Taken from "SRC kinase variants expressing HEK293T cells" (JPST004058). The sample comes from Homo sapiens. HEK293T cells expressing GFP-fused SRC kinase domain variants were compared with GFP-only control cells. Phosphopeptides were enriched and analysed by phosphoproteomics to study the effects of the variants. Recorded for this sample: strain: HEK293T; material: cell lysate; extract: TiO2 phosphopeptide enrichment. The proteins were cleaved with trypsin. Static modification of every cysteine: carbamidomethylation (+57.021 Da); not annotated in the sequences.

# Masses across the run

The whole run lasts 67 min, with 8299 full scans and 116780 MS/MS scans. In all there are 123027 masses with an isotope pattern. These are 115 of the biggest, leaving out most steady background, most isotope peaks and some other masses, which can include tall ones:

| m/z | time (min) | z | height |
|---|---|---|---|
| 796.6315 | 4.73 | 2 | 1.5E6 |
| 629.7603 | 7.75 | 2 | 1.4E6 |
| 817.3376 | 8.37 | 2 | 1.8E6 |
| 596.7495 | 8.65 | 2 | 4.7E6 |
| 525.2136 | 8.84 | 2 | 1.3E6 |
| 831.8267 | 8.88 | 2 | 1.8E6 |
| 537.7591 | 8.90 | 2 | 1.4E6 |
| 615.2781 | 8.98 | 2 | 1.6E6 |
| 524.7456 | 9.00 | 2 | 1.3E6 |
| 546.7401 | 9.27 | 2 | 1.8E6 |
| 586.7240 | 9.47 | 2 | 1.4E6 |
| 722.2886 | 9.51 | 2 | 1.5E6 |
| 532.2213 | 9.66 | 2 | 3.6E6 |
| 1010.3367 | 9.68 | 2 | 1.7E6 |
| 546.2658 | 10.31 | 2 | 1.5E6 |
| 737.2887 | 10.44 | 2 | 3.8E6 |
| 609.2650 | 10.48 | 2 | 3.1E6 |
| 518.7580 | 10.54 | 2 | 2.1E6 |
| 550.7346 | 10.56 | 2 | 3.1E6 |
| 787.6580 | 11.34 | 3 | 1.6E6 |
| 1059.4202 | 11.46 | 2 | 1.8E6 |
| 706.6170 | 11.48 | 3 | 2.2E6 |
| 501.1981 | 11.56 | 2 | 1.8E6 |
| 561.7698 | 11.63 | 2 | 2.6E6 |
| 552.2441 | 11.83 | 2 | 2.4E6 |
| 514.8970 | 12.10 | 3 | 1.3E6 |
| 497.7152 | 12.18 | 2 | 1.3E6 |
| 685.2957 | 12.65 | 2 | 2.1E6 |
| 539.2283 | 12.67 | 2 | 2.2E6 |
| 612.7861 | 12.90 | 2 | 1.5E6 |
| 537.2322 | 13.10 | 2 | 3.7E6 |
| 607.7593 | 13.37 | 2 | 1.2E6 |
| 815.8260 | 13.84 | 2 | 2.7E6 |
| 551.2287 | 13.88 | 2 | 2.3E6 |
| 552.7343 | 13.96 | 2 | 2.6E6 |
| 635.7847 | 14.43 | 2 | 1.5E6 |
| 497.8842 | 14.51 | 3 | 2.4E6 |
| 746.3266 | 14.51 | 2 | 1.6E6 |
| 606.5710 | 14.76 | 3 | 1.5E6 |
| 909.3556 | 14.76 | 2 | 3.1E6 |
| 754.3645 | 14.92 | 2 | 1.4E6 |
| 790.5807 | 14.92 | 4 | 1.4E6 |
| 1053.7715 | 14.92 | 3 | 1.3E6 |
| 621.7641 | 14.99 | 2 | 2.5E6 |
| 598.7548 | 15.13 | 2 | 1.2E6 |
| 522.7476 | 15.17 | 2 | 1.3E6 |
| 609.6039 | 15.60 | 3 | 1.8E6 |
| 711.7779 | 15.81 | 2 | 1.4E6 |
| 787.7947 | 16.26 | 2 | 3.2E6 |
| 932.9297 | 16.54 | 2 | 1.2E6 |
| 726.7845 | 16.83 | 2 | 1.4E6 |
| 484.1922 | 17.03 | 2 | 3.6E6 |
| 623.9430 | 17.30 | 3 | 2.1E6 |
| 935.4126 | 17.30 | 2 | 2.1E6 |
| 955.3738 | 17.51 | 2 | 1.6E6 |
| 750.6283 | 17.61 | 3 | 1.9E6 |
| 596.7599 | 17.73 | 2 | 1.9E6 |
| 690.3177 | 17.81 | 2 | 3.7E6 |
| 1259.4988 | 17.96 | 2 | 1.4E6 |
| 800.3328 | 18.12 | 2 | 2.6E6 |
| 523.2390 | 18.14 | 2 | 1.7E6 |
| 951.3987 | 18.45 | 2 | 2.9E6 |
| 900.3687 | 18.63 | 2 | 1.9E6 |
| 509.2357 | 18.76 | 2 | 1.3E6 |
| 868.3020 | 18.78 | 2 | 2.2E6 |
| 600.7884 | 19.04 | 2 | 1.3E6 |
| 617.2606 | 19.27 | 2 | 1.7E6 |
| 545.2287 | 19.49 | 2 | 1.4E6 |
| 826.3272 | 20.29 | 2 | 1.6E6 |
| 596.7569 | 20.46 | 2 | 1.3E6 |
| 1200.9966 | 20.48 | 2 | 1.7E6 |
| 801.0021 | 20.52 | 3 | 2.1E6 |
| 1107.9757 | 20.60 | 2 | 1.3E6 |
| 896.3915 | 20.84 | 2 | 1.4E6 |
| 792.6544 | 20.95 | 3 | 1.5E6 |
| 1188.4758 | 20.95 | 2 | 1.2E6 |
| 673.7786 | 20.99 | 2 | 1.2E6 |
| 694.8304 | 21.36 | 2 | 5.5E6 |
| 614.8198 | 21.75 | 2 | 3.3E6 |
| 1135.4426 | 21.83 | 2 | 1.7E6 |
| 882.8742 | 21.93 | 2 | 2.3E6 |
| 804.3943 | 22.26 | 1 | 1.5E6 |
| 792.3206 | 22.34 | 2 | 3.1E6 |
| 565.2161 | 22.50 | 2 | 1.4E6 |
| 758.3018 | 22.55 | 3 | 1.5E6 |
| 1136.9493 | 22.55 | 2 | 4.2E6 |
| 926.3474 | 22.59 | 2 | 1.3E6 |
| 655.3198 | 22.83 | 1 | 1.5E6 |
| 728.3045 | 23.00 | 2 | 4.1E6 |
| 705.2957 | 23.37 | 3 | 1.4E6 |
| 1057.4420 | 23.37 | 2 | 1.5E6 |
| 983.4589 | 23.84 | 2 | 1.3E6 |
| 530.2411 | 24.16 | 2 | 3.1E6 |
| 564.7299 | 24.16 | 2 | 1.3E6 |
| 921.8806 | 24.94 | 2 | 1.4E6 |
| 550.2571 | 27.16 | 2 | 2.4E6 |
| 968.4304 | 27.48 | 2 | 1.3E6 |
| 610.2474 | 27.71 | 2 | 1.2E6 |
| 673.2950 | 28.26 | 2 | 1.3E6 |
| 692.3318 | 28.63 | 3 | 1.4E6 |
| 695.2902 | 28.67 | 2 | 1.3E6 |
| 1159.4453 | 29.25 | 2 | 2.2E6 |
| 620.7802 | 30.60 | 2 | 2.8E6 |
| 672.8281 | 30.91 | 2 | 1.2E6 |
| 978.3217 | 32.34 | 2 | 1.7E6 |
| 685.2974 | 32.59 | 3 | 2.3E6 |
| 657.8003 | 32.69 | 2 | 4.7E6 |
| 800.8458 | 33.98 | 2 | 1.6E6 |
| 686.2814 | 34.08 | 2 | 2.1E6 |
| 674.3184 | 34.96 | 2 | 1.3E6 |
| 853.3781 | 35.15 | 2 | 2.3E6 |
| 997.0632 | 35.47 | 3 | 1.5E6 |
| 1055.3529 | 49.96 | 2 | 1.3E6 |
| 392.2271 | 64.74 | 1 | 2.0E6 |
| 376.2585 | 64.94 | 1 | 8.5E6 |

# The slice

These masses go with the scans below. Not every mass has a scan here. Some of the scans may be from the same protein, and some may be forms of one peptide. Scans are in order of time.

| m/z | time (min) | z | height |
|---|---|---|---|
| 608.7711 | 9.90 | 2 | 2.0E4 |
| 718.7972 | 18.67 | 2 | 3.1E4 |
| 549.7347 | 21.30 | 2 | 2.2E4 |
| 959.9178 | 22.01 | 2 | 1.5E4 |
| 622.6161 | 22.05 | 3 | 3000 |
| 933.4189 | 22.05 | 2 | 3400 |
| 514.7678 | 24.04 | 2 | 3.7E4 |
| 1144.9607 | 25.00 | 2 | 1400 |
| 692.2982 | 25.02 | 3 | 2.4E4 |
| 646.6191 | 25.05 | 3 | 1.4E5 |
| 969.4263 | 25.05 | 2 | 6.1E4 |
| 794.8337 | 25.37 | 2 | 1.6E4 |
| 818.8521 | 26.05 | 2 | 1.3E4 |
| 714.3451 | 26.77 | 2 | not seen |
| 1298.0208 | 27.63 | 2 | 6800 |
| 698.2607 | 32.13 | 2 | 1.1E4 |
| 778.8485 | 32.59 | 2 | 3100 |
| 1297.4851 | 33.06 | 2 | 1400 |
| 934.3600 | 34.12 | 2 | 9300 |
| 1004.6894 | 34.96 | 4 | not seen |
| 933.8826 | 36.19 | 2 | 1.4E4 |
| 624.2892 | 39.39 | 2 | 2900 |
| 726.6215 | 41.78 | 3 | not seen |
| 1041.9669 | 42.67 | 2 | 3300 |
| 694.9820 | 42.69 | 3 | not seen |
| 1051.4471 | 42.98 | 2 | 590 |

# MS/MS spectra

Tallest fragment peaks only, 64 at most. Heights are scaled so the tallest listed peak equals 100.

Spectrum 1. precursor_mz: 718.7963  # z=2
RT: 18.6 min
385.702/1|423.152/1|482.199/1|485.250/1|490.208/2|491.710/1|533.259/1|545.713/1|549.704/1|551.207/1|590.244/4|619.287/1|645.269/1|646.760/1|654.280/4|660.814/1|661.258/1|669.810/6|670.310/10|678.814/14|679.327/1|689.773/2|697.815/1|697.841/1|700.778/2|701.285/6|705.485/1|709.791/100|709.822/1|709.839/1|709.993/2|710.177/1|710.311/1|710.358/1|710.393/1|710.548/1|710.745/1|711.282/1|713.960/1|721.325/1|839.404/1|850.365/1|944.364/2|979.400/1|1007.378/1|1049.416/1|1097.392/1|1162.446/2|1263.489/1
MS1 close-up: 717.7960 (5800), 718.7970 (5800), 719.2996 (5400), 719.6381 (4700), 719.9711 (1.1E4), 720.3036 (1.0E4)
Best hit: EQAEEERY[+79.9663]FR
Probability correct: 0.99
Protein: ATPase inhibitor, mitochondrial (ATP5IF1, Q9UII2)
Marked peaks:
490.208 → y6^2+
545.713 → y7-18^2+
549.704 → b8-17^2+
590.244 → y8^2+
645.269 → y9-18^2+
654.280 → y9^2+
669.810 → prec-98^2+
670.310 → prec-98^2+ isotope
709.791 → prec-18^2+
721.325 → y4
850.365 → y5
979.400 → y6
1097.392 → b8-18
1162.446 → y8-17

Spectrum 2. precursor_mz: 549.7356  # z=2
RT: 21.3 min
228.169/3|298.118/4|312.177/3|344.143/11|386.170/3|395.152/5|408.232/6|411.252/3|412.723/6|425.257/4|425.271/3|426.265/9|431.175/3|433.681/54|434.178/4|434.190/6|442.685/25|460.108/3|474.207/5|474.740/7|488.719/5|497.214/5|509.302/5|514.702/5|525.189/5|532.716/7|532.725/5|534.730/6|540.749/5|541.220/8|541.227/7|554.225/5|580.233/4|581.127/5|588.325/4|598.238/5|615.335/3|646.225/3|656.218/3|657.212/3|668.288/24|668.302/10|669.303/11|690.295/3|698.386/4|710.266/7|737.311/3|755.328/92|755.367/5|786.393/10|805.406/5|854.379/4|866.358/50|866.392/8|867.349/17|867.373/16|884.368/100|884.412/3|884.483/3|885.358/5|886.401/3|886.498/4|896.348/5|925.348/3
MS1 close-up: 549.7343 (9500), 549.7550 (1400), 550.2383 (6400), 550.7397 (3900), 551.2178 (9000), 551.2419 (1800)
Best hit: DVESY[+79.9663]IHR
Probability correct: 0.99
Protein: Nucleolar RNA helicase 2 (DDX21, Q9NR30) (or a close relative)
Marked peaks:
312.177 → y2
344.143 → b3
408.232 → y3-17
425.257 → y3
431.175 → b4
433.681 → y6-18^2+
434.178 → y6-17^2+
442.685 → y6^2+
460.108 → internal ESY[+79.9663]
541.220 → prec-17^2+
668.288 → y4
737.311 → y5-18
755.328 → y5
866.358 → y6-18
867.349 → y6-17
884.368 → y6

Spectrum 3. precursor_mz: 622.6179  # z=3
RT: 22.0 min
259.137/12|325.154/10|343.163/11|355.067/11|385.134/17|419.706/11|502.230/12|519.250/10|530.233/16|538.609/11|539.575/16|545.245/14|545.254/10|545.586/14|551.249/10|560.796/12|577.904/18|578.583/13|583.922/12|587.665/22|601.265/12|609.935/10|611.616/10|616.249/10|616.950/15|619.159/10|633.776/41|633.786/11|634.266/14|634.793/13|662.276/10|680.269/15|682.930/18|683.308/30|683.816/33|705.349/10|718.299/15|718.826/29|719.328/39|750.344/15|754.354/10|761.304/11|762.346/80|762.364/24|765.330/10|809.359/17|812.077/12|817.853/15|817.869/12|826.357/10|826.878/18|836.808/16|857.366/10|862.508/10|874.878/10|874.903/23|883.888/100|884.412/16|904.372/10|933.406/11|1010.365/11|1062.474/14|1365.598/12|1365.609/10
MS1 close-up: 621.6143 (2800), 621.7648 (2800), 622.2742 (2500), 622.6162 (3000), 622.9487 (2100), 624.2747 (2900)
Best hit: VDQSAVGFEY[+79.9663]QGKTEK
Probability correct: 0.90
Protein: Src substrate cortactin (CTTN, Q14247)
Marked peaks:
325.154 → b3-18
343.163 → b3
551.249 → y14^3+
616.950 → prec-17^3+
633.776 → y10^2+
683.308 → y11^2+
683.816 → y11^2+ isotope
718.826 → y12^2+
719.328 → y12^2+ isotope
762.346 → y13^2+
817.853 → y14-17^2+
874.878 → y15-18^2+
883.888 → y15^2+
933.406 → y7
1365.609 → y11

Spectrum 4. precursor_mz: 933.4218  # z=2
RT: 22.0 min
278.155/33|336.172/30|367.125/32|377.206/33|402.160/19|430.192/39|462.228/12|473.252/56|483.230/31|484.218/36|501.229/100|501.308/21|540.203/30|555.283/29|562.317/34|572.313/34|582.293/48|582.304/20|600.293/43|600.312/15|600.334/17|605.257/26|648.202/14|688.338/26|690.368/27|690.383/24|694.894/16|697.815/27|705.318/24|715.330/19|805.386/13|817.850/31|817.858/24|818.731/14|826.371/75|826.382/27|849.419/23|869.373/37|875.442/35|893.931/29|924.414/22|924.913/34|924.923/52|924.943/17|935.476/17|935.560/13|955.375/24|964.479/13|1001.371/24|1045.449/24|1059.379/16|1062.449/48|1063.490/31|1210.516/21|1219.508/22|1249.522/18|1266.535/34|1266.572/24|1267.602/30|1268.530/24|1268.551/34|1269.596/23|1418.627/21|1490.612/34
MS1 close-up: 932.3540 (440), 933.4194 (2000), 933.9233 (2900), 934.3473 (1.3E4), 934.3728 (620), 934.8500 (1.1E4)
Best hit: VDQSAVGFEY[+79.9663]QGKTEK
Probability correct: 0.98
Protein: Src substrate cortactin (CTTN, Q14247)
Marked peaks:
377.206 → y3
402.160 → internal DQSA
430.192 → b4
501.229 → b5
562.317 → y5
582.293 → b6-18
600.293 → b6
605.257 → y9^2+
648.202 → internal FEY[+79.9663]Q
690.383 → y6
817.858 → y14-17^2+
826.371 → y14^2+
924.414 → prec-18^2+
924.913 → prec-17^2+
1062.449 → y8
1249.522 → y10-17
1266.535 → y10
1418.627 → y12-18

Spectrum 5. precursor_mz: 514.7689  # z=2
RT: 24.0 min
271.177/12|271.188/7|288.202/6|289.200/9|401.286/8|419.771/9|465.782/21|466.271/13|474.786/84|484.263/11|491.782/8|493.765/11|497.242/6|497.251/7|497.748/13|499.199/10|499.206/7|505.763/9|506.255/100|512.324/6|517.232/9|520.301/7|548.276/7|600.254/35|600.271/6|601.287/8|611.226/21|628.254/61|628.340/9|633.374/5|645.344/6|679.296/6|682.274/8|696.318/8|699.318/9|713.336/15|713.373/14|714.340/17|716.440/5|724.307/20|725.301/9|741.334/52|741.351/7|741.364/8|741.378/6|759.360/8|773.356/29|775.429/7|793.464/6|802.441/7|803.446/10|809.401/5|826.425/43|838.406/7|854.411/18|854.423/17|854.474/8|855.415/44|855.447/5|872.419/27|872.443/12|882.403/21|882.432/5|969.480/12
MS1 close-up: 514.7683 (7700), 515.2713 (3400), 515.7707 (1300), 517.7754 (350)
Best hit: RVY[+79.9663]EILR
Probability correct: 0.99
Protein: Histone acetyltransferase type B catalytic subunit (HAT1, O14929)
Marked peaks:
271.177 → y2-17
288.202 → y2
401.286 → y3
465.782 → prec-98^2+
499.206 → b3
505.763 → prec-18^2+
506.255 → prec-17^2+
512.324 → y4-18
600.254 → a4
611.226 → b4-17
628.254 → b4
713.336 → a5
724.307 → b5-17
741.334 → b5
773.356 → y5
826.425 → a6
854.423 → b6
872.419 → y6

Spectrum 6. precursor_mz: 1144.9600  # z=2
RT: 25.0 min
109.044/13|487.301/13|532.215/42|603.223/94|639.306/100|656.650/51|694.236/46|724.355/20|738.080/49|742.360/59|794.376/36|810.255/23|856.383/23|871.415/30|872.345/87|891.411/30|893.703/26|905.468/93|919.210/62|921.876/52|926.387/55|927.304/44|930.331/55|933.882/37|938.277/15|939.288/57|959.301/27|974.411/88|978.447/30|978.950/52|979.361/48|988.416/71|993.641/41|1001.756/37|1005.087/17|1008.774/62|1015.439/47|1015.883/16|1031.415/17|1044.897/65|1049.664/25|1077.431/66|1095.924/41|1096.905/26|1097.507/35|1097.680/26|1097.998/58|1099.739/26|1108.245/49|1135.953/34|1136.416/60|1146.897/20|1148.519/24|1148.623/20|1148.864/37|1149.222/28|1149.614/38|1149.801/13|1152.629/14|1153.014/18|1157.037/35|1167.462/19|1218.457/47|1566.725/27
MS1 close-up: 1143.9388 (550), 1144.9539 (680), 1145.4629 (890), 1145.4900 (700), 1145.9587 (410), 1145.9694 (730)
Best hit: HY[+79.9663]SPEDEPSPEAQPIAAY[+79.9663]K
Probability correct: 0.35
Competing matches: HYS[+79.9663]PEDEPSPEAQPIAAY[+79.9663]K [0.20]
The doubt is over which residue is modified.
Protein: Uncharacterized protein FLJ45252 (Q6ZSR9), if the peptide is right
Marked peaks (top candidate):
532.215 → y4
694.236 → b5
742.360 → y6
938.277 → b7
1135.953 → prec-18^2+

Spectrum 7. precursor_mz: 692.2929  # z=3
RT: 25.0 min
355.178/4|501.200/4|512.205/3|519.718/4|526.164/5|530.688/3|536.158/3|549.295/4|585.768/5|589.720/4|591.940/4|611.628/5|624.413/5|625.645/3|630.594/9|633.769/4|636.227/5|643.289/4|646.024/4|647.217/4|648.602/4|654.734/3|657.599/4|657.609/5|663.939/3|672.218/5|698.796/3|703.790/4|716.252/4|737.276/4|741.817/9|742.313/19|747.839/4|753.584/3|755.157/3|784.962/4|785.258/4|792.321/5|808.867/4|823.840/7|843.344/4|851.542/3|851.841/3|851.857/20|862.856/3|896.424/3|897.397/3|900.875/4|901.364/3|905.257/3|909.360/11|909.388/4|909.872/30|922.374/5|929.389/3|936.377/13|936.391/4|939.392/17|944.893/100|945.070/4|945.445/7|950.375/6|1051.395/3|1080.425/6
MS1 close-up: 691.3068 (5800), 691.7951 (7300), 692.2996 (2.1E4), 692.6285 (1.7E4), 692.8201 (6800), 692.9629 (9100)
Best hit: SVADGYSENNVFY[+79.9663]GHHAK
Probability correct: 0.90
Protein: WD repeat-containing protein 1 (WDR1, O75083)
Marked peaks:
549.295 → y5
633.769 → y10^2+
741.817 → y12^2+
792.321 → y6
843.344 → y14-17^2+
851.841 → b15-18^2+
851.857 → y14^2+
909.360 → y15^2+
922.374 → y7-17
936.377 → y16-17^2+
939.392 → y7
944.893 → y16^2+

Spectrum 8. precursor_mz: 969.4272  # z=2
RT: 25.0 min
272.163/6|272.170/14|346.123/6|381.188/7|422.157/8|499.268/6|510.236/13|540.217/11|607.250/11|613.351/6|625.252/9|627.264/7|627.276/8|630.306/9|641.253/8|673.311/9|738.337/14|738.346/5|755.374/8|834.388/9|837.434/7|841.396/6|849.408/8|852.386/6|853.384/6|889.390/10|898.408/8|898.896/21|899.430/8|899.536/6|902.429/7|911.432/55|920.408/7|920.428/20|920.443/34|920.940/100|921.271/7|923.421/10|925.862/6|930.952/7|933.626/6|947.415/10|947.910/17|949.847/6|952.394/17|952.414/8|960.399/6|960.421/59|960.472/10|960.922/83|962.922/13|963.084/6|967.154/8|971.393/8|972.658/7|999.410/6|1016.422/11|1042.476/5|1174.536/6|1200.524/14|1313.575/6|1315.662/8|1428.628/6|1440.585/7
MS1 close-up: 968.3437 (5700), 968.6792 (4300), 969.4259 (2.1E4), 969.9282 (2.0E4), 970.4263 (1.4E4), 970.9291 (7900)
Best hit: AAHTEDINACTLTTS[+79.9663]PR
Probability correct: 0.90
Competing matches: AAHTEDINACTLTT[+79.9663]SPR [0.05]
The doubt is over which residue is modified.
Protein: RAF proto-oncogene serine/threonine-protein kinase (RAF1, P04049)
Marked peaks (top candidate):
272.170 → y2
346.123 → internal TED
381.188 → b4
510.236 → b5
540.217 → y4
607.250 → b6-18
625.252 → b6
641.253 → y5
738.346 → b7
834.388 → b8-18
849.408 → y15-98^2+
852.386 → b8
853.384 → b8 isotope
889.390 → y15-18^2+
920.443 → prec-98^2+
923.421 → b9
960.421 → prec-18^2+
960.922 → prec-17^2+
1200.524 → y10
1313.575 → y11
1428.628 → y12

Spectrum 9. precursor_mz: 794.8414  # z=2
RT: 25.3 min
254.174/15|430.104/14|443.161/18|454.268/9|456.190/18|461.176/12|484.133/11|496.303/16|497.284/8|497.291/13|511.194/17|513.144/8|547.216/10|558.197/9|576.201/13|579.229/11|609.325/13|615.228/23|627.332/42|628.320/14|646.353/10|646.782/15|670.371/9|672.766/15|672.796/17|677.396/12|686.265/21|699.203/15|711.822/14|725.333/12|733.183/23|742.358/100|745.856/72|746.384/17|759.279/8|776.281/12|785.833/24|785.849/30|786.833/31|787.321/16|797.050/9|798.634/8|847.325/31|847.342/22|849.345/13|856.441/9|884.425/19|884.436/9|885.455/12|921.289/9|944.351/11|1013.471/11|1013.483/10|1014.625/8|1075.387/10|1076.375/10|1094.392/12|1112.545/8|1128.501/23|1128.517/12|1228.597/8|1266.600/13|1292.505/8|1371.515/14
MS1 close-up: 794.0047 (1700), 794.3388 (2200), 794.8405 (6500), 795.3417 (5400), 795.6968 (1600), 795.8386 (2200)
Best hit: PREIMDAAEDY[+79.9663]AK
Probability correct: 0.99
Protein: Aspartate--tRNA ligase, cytoplasmic (DARS1, P14868)
Marked peaks:
461.176 → y3
558.197 → y4-18
576.201 → y4
609.325 → b5-18
627.332 → b5
686.265 → b11^2+
725.333 → b6-17
742.358 → b6
745.856 → prec-98^2+
776.281 → y6
785.833 → prec-18^2+
847.325 → y7
884.425 → b8
944.351 → y8-18
1013.471 → b9
1075.387 → y9-18
1076.375 → y9-17
1128.501 → b10
1371.515 → b11

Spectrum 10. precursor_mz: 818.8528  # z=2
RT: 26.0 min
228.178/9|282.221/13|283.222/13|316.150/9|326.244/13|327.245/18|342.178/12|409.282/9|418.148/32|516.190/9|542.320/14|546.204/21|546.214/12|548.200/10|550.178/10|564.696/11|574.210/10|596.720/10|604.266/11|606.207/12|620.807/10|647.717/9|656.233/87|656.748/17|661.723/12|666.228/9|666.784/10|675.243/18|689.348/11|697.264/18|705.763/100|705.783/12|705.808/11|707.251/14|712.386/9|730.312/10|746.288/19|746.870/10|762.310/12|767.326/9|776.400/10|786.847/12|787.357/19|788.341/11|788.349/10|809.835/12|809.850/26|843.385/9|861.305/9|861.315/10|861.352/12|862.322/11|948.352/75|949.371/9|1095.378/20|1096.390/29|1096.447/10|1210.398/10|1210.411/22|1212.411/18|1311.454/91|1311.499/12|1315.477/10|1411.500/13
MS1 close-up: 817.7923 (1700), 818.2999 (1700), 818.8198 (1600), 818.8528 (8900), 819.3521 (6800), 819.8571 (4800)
Best hit: LLVTDM[+15.9949]SDAEQY[+79.9663]R
Probability correct: 0.99
Protein: Histone acetyltransferase type B catalytic subunit (HAT1, O14929)
Marked peaks:
316.150 → internal VTD
326.244 → b3
409.282 → b4-18
418.148 → y2
542.320 → b5
546.204 → y3
548.200 → y8^2+
647.717 → y10-17^2+
656.233 → y10^2+
675.243 → y4
689.348 → b6
697.264 → y11-17^2+
705.763 → y11^2+
712.386 → b7-64
730.312 → y12-64^2+
746.288 → y5
762.310 → y12^2+
776.400 → b7
786.847 → prec-64^2+
809.850 → prec-18^2+
861.315 → y6
862.322 → y6 isotope
948.352 → y7
1095.378 → y8
1210.411 → y9
1311.454 → y10

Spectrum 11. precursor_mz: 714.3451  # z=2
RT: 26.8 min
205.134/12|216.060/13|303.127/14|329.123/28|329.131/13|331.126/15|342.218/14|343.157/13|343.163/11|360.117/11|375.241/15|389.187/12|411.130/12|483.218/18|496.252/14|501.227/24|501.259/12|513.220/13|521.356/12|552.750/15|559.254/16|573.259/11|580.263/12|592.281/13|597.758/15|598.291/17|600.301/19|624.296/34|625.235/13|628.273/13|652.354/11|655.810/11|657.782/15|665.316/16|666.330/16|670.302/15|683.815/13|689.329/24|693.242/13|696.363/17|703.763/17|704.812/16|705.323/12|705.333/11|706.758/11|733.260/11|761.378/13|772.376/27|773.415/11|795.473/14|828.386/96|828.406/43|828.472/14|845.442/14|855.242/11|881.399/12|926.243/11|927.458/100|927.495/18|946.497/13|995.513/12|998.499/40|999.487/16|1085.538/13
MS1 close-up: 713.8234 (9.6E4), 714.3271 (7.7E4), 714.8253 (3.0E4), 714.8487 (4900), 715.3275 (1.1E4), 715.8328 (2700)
Against scan 4, the neutral mass is about 438.15 Da lighter. The peaks in common include that scan's b5 and b6. Moved by the same mass: scan 4's y8 to 624.296 (y5 here), y10 to 828.386 (y7 here).
Best hit: VDQSAVGFEYQGK
Probability correct: 0.90
Protein: Src substrate cortactin (CTTN, Q14247)
Marked peaks:
331.126 → internal DQS
343.163 → b3
483.218 → b5-18
501.227 → b5
598.291 → y11-18^2+
600.301 → b6
624.296 → y5
655.810 → y12-18^2+
705.333 → prec-18^2+
828.386 → y7
927.458 → y8
998.499 → y9
1085.538 → y10

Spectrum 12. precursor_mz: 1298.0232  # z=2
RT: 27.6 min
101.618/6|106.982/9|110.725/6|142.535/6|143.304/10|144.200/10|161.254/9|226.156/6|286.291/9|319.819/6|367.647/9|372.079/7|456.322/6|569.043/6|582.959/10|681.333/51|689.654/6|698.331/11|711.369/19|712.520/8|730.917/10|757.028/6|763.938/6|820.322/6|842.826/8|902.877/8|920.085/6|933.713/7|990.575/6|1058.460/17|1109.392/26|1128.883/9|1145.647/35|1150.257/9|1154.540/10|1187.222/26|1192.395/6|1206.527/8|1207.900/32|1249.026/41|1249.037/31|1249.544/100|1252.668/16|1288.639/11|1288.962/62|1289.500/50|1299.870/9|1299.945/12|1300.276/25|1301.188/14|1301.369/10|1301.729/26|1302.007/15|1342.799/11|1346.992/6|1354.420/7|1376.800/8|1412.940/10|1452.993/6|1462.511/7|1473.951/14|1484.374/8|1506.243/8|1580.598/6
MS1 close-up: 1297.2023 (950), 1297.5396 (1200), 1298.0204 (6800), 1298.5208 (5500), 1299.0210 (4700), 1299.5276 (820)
Best hit: HTGMASIDSSAPETTSDS[+79.9663]S[+79.9663]PTLSR
Probability correct: 0.15
Competing matches: HTGMASIDSSAPETTSDSS[+79.9663]PTLS[+79.9663]R [0.10]; HTGMASIDSSAPETTSDSS[+79.9663]PT[+79.9663]LSR [0.05]; HTGMASIDSSAPETTSDS[+79.9663]SPTLS[+79.9663]R [0.05]
The doubt is over which residue is modified.
Protein: Zinc finger SWIM domain-containing protein 8 (ZSWIM8, A7E2V4), if the peptide is right
Marked peaks (top candidate):
698.331 → b7
1058.460 → b11
1109.392 → y9
1249.026 → prec-98^2+
1289.500 → prec-17^2+

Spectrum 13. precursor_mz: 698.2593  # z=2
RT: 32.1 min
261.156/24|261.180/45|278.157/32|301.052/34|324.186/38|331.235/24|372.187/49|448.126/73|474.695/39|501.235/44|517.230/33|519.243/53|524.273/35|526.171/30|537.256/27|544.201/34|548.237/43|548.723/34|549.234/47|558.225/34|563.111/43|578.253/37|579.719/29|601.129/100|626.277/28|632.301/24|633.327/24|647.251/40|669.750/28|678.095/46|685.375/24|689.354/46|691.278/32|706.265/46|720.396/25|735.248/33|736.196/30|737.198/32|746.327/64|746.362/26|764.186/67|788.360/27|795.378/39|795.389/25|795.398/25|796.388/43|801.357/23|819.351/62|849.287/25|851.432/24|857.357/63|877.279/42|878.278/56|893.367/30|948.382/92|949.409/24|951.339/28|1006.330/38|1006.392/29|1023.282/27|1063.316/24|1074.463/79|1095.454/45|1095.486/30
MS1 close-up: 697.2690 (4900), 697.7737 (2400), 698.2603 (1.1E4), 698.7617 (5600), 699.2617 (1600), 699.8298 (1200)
Best hit: none found

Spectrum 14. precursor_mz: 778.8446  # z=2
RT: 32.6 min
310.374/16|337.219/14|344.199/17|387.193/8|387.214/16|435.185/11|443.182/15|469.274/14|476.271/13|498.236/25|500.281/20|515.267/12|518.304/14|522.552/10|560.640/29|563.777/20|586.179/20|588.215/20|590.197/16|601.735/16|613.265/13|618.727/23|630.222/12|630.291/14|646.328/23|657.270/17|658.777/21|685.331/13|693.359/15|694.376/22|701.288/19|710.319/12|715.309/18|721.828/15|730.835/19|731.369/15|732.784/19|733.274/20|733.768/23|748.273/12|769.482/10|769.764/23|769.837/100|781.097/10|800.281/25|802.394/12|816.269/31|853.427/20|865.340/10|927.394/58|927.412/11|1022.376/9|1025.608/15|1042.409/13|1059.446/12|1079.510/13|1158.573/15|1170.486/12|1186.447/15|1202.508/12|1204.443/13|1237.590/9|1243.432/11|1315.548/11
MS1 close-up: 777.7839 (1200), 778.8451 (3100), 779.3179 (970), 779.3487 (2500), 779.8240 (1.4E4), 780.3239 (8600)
Best hit: QLICDPSY[+79.9663]IPDR
Probability correct: 0.98
Protein: Rab GDP dissociation inhibitor alpha (GDI1, P31150)
Marked peaks:
337.219 → b3-18
387.193 → y3
498.236 → b4-17
500.281 → y4
515.267 → b4
601.735 → y9^2+
613.265 → b5-17
630.291 → b5
710.319 → b6-17
769.837 → prec-18^2+
927.394 → y7
1042.409 → y8
1170.486 → b9
1315.548 → y10

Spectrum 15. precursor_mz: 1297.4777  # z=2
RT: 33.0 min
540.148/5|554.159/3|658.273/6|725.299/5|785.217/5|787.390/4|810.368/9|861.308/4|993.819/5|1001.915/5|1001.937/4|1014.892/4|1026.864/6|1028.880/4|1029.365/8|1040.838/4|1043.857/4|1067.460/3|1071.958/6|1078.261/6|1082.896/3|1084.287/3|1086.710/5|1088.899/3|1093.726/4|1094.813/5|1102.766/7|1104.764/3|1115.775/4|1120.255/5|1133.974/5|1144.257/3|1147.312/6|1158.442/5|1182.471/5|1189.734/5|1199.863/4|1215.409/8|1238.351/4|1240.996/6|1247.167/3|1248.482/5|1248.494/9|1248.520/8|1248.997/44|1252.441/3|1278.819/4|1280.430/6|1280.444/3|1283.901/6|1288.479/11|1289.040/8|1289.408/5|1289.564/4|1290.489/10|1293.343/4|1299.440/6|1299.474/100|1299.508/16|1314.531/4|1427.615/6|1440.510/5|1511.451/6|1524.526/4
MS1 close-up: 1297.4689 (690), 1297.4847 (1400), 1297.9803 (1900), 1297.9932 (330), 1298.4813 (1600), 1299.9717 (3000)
Best hit: DYDVY[+79.9663]SDNDICSQESEDNFAK
Probability correct: 0.50
Competing matches: DYDVYS[+79.9663]DNDICSQESEDNFAK [0.30]; DY[+79.9663]DVYSDNDICSQESEDNFAK [0.10]
The doubt is over which residue is modified.
Protein: Zinc finger CCCH domain-containing protein 8 (ZC3H8, Q8N5P1)
Marked peaks (top candidate):
810.368 → y7
1067.460 → y9
1158.442 → y19^2+
1248.494 → prec-98^2+
1252.441 → a10
1280.430 → b10
1288.479 → prec-18^2+
1314.531 → y11
1427.615 → y12

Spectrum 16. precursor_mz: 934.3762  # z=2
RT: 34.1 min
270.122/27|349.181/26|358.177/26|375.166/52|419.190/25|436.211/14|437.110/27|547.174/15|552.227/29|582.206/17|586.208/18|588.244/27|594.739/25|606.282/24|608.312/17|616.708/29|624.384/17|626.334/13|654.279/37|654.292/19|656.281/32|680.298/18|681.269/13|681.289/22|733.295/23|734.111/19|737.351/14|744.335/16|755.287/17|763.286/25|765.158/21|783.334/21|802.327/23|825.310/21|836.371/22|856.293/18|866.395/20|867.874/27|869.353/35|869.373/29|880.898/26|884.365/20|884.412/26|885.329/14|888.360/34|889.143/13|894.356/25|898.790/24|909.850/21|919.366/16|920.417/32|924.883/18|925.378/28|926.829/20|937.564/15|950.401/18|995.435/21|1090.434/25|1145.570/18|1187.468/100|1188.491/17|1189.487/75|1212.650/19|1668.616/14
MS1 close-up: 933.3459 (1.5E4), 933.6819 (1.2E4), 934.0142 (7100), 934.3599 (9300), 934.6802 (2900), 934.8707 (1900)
Best hit: MN[+0.9840]GVMFPGNSPS[+79.9663]YTER
Probability correct: 0.45
Competing matches: MNGVMFPGNSPSY[+79.9663]TER isolated at M+1 [0.15]; MNGVMFPGNS[+79.9663]PSYTER isolated at M+1 [0.05]
Protein: Serine/threonine-protein phosphatase 4 regulatory subunit 2 (PPP4R2, Q9NY27), if the peptide is right
Marked peaks (top candidate):
681.269 → b6
733.295 → y12^2+
802.327 → y14-18^2+
919.366 → y7
925.378 → prec-18^2+
1090.434 → y9
1187.468 → y10

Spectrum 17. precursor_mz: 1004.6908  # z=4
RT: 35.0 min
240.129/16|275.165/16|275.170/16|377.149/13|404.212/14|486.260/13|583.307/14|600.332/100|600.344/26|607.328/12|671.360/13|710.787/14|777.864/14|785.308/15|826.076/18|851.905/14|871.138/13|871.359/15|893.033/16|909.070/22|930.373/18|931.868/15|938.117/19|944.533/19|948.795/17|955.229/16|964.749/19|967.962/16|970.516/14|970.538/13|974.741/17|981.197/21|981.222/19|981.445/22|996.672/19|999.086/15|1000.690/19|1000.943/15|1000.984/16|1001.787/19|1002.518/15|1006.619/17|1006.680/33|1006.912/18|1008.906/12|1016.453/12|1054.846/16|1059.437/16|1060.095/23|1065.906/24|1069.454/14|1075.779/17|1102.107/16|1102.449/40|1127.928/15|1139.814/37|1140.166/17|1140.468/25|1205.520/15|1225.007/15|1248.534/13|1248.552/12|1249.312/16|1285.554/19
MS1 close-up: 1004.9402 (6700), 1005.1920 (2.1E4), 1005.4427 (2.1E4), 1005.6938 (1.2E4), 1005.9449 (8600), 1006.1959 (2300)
Best hit: LKNGFPHPEPDCNPSEAASEESNS[+79.9663]EIEQEIPVEQK
Probability correct: 0.20
Competing matches: LKNGFPHPEPDCNPSEAASEES[+79.9663]NSEIEQEIPVEQK [0.15]; LKNGFPHPEPDCNPSEAAS[+79.9663]EESNSEIEQEIPVEQK [0.15]; LKNGFPHPEPDCNPS[+79.9663]EAASEESNSEIEQEIPVEQK [0.10]
The doubt is over which residue is modified.
Protein: Nucleolar RNA helicase 2 (DDX21, Q9NR30), if the peptide is right
Marked peaks (top candidate):
275.170 → y2
404.212 → y3
583.307 → y5-17
600.332 → y5
970.516 → y8
981.445 → b18^2+
1002.518 → b9-18

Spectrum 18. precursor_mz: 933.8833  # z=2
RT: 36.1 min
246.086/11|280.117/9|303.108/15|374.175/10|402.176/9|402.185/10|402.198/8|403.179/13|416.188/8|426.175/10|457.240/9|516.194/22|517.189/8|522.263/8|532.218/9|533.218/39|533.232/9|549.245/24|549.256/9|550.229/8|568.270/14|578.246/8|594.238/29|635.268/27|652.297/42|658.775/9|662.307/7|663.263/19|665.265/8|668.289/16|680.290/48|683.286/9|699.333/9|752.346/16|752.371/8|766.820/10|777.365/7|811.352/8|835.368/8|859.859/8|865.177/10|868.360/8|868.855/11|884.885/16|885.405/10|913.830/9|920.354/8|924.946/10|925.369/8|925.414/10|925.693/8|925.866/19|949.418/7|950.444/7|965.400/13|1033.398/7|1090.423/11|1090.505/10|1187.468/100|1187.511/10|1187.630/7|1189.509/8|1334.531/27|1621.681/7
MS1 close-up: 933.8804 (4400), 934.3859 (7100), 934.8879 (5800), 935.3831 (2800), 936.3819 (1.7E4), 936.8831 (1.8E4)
Best hit: MNGVMFPGNS[+79.9663]PSYTER
Probability correct: 0.90
Competing matches: MNGVMFPGNSPSY[+79.9663]TER [0.10]
The doubt is over which residue is modified.
Protein: Serine/threonine-protein phosphatase 4 regulatory subunit 2 (PPP4R2, Q9NY27)
Marked peaks (top candidate):
246.086 → b2
303.108 → b3
402.176 → b4
416.188 → internal FPGN
516.194 → b5-17
533.218 → b5
568.270 → y4
578.246 → internal PSYTE
594.238 → y10^2+
652.297 → a6
658.775 → y11-18^2+
663.263 → b6-17
680.290 → b6
752.346 → y6
811.352 → y14^2+
859.859 → y15-17^2+
868.360 → y15^2+
868.855 → y15^2+ isotope
884.885 → prec-98^2+
925.369 → prec-17^2+
1033.398 → y8
1090.423 → y9
1187.468 → y10
1334.531 → y11
1621.681 → y14

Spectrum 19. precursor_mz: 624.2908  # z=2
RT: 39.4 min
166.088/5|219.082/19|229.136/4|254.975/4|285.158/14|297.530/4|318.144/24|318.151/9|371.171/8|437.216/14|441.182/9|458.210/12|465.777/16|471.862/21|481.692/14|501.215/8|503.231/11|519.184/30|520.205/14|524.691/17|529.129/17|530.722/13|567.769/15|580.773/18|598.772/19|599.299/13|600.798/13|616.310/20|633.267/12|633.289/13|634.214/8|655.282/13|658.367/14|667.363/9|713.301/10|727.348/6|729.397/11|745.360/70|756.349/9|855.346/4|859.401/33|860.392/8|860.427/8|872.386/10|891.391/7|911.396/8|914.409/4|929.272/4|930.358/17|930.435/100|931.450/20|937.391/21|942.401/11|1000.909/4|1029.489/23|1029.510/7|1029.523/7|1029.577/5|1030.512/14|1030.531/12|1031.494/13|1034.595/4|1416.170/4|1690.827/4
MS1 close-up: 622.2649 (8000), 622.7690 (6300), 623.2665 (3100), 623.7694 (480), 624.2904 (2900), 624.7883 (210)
Best hit: SMVANLLY[+79.9663]EK
Probability correct: 0.99
Protein: Proteasome subunit beta type-3 (PSMB3, P49720)
Marked peaks:
219.082 → b2
285.158 → internal VAN
318.151 → b3
371.171 → b4-18
503.231 → b5
519.184 → y3
580.773 → y9^2+
599.299 → b6-17
616.310 → b6
727.348 → y5-18
729.397 → b7
745.360 → y5
859.401 → y6
930.435 → y7
1029.510 → y8

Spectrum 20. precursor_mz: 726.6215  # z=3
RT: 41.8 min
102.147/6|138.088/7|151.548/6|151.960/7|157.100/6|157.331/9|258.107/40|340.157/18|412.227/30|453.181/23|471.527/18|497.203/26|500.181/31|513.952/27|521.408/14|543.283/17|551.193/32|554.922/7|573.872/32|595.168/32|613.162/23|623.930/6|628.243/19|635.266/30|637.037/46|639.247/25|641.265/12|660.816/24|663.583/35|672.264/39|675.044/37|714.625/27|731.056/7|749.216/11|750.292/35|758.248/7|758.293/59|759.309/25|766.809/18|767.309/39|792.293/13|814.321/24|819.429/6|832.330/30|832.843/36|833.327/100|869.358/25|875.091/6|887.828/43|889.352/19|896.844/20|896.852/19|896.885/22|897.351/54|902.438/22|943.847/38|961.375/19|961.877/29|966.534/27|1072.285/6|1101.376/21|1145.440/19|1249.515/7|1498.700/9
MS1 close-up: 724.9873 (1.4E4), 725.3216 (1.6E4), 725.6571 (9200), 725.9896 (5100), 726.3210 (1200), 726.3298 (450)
Best hit: EQQEMQQMY[+79.9663]DMIMQHK
Probability correct: 0.90
Protein: SURP and G-patch domain-containing protein 1 (SUGP1, Q8IWZ8)
Marked peaks:
258.107 → b2
412.227 → y3
497.203 → b4-18
628.243 → b5-18
758.293 → y11-17^2+
766.809 → y11^2+
832.330 → y12^2+
887.828 → y13-18^2+
896.852 → y13^2+
902.438 → y7
1145.440 → y8

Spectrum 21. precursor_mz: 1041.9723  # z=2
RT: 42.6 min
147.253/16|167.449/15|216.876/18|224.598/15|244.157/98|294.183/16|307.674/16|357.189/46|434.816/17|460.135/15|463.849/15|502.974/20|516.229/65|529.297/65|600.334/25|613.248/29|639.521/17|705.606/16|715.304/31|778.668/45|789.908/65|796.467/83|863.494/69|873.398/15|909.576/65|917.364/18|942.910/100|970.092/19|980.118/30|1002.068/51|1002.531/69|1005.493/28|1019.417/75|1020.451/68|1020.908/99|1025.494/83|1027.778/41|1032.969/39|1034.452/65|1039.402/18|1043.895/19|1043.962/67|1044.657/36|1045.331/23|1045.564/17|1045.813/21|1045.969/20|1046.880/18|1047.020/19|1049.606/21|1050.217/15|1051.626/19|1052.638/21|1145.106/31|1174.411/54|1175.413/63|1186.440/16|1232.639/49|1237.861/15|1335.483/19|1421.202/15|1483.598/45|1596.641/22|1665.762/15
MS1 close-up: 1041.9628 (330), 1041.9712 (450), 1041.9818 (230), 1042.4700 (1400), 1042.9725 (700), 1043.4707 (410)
Best hit: RFGPY[+79.9663]Y[+79.9663]TEPVIAGLDPK
Probability correct: 0.60
Protein: Proteasome subunit beta type-3 (PSMB3, P49720), if the peptide is right
Marked peaks:
529.297 → y5
600.334 → y6
1032.969 → prec-18^2+
1174.411 → b8
1175.413 → b8 isotope
1483.598 → b11

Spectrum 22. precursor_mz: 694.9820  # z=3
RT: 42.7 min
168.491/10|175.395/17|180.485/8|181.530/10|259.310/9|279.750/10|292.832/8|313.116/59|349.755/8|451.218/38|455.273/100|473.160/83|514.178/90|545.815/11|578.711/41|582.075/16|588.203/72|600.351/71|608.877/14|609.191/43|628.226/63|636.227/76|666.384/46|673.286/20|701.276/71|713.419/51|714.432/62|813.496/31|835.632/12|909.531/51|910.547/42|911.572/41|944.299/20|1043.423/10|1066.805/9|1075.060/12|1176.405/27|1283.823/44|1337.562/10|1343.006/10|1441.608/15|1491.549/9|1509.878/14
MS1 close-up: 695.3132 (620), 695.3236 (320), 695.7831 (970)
Best hit: RFGPY[+79.9663]Y[+79.9663]TEPVIAGLDPK
Probability correct: 0.90
Protein: Proteasome subunit beta type-3 (PSMB3, P49720)
Marked peaks:
455.273 → y9^2+
514.178 → b7-18^2+
636.227 → b9^2+
673.286 → a5
701.276 → b5
713.419 → y7
909.531 → y9
944.299 → b6

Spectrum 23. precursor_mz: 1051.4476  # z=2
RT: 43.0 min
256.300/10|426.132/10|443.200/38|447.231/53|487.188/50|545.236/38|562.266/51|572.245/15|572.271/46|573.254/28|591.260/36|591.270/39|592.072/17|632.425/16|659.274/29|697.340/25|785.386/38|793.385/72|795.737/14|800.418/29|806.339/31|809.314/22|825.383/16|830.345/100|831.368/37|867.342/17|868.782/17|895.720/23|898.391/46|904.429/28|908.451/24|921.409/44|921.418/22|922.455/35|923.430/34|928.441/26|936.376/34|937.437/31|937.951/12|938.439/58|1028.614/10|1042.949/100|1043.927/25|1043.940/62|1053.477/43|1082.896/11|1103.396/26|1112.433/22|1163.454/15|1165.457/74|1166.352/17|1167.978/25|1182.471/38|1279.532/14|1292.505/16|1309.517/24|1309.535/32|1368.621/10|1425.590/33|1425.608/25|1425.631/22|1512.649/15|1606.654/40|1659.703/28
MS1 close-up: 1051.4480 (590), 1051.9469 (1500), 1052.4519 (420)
Best hit: ENQAFSFLY[+79.9663]EPNSQGYK
Probability correct: 0.90
Protein: SURP and G-patch domain-containing protein 1 (SUGP1, Q8IWZ8)
Marked peaks:
572.245 → b5-18
659.274 → b6-18
793.385 → y7
806.339 → b7-18
830.345 → y13^2+
904.429 → y8-18
921.409 → y15-17^2+
937.437 → b8
1042.949 → prec-17^2+
1163.454 → b9-17
1165.457 → y9
1292.505 → b10-17
1309.517 → b10
1425.608 → y11
1512.649 → y12
1659.703 → y13

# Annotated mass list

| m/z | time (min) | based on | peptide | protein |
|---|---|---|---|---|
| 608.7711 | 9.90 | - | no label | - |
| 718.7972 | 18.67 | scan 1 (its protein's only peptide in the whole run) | EQAEEERY[+79.9663]FR | ATP5IF1 (rests on one peptide) |
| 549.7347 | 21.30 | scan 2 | DVESY[+79.9663]IHR | DDX21 (or a close relative) |
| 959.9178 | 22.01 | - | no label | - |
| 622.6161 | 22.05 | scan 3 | VDQSAVGFEY[+79.9663]QGKTEK | CTTN |
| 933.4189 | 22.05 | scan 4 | VDQSAVGFEY[+79.9663]QGKTEK | CTTN |
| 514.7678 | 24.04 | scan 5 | RVY[+79.9663]EILR | HAT1 |
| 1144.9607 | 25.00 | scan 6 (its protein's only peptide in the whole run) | HY[+79.9663]SPEDEPSPEAQPIAAY[+79.9663]K (only a guess) | Uncharacterized protein FLJ45252 (Q6ZSR9), if the peptide is right (rests on one peptide) |
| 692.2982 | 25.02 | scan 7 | SVADGYSENNVFY[+79.9663]GHHAK | WDR1 |
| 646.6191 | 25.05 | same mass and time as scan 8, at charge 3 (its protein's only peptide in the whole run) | AAHTEDINACTLTTS[+79.9663]PR (site uncertain) | RAF1 (rests on one peptide) |
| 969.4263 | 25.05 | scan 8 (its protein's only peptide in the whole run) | AAHTEDINACTLTTS[+79.9663]PR (site uncertain) | RAF1 (rests on one peptide) |
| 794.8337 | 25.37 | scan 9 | PREIMDAAEDY[+79.9663]AK | DARS1 |
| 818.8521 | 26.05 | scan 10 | LLVTDM[+15.9949]SDAEQY[+79.9663]R | HAT1 |
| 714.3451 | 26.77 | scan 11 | VDQSAVGFEYQGK | CTTN |
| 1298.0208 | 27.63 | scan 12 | HTGMASIDSSAPETTSDS[+79.9663]S[+79.9663]PTLSR (only a guess) | ZSWIM8, if the peptide is right |
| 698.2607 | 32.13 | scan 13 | no label | - |
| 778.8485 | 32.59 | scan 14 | QLICDPSY[+79.9663]IPDR | GDI1 |
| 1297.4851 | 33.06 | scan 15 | DYDVY[+79.9663]SDNDICSQESEDNFAK (site uncertain) | ZC3H8 |
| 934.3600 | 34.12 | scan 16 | MN[+0.9840]GVMFPGNSPS[+79.9663]YTER (only a guess) | PPP4R2, if the peptide is right |
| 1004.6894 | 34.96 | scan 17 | LKNGFPHPEPDCNPSEAASEESNS[+79.9663]EIEQEIPVEQK (only a guess) | DDX21, if the peptide is right |
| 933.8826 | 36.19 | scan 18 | MNGVMFPGNS[+79.9663]PSYTER (site uncertain) | PPP4R2 |
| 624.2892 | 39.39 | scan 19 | SMVANLLY[+79.9663]EK | PSMB3 |
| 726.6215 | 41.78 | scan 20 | EQQEMQQMY[+79.9663]DMIMQHK | SUGP1 |
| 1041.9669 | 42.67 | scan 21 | RFGPY[+79.9663]Y[+79.9663]TEPVIAGLDPK (uncertain) | PSMB3, if the peptide is right |
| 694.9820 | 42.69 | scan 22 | RFGPY[+79.9663]Y[+79.9663]TEPVIAGLDPK | PSMB3 |
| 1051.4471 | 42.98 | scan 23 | ENQAFSFLY[+79.9663]EPNSQGYK | SUGP1 |

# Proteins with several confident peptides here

- Scans 3, 4 and 11: 2 peptides of Src substrate cortactin (CTTN, Q14247). These scans cover residues 132-147 of its 550 residues.
- Scans 5 and 10: 2 peptides of Histone acetyltransferase type B catalytic subunit (HAT1, O14929). These scans cover residues 330-349 of its 419 residues.
- Scans 19 and 22: 2 peptides of Proteasome subunit beta type-3 (PSMB3, P49720). These scans cover residues 89-115 of its 205 residues. Scan 21 may belong here too.
- Scans 20 and 23: 2 peptides of SURP and G-patch domain-containing protein 1 (SUGP1, Q8IWZ8). These scans cover residues 291-307 and 447-462 of its 645 residues.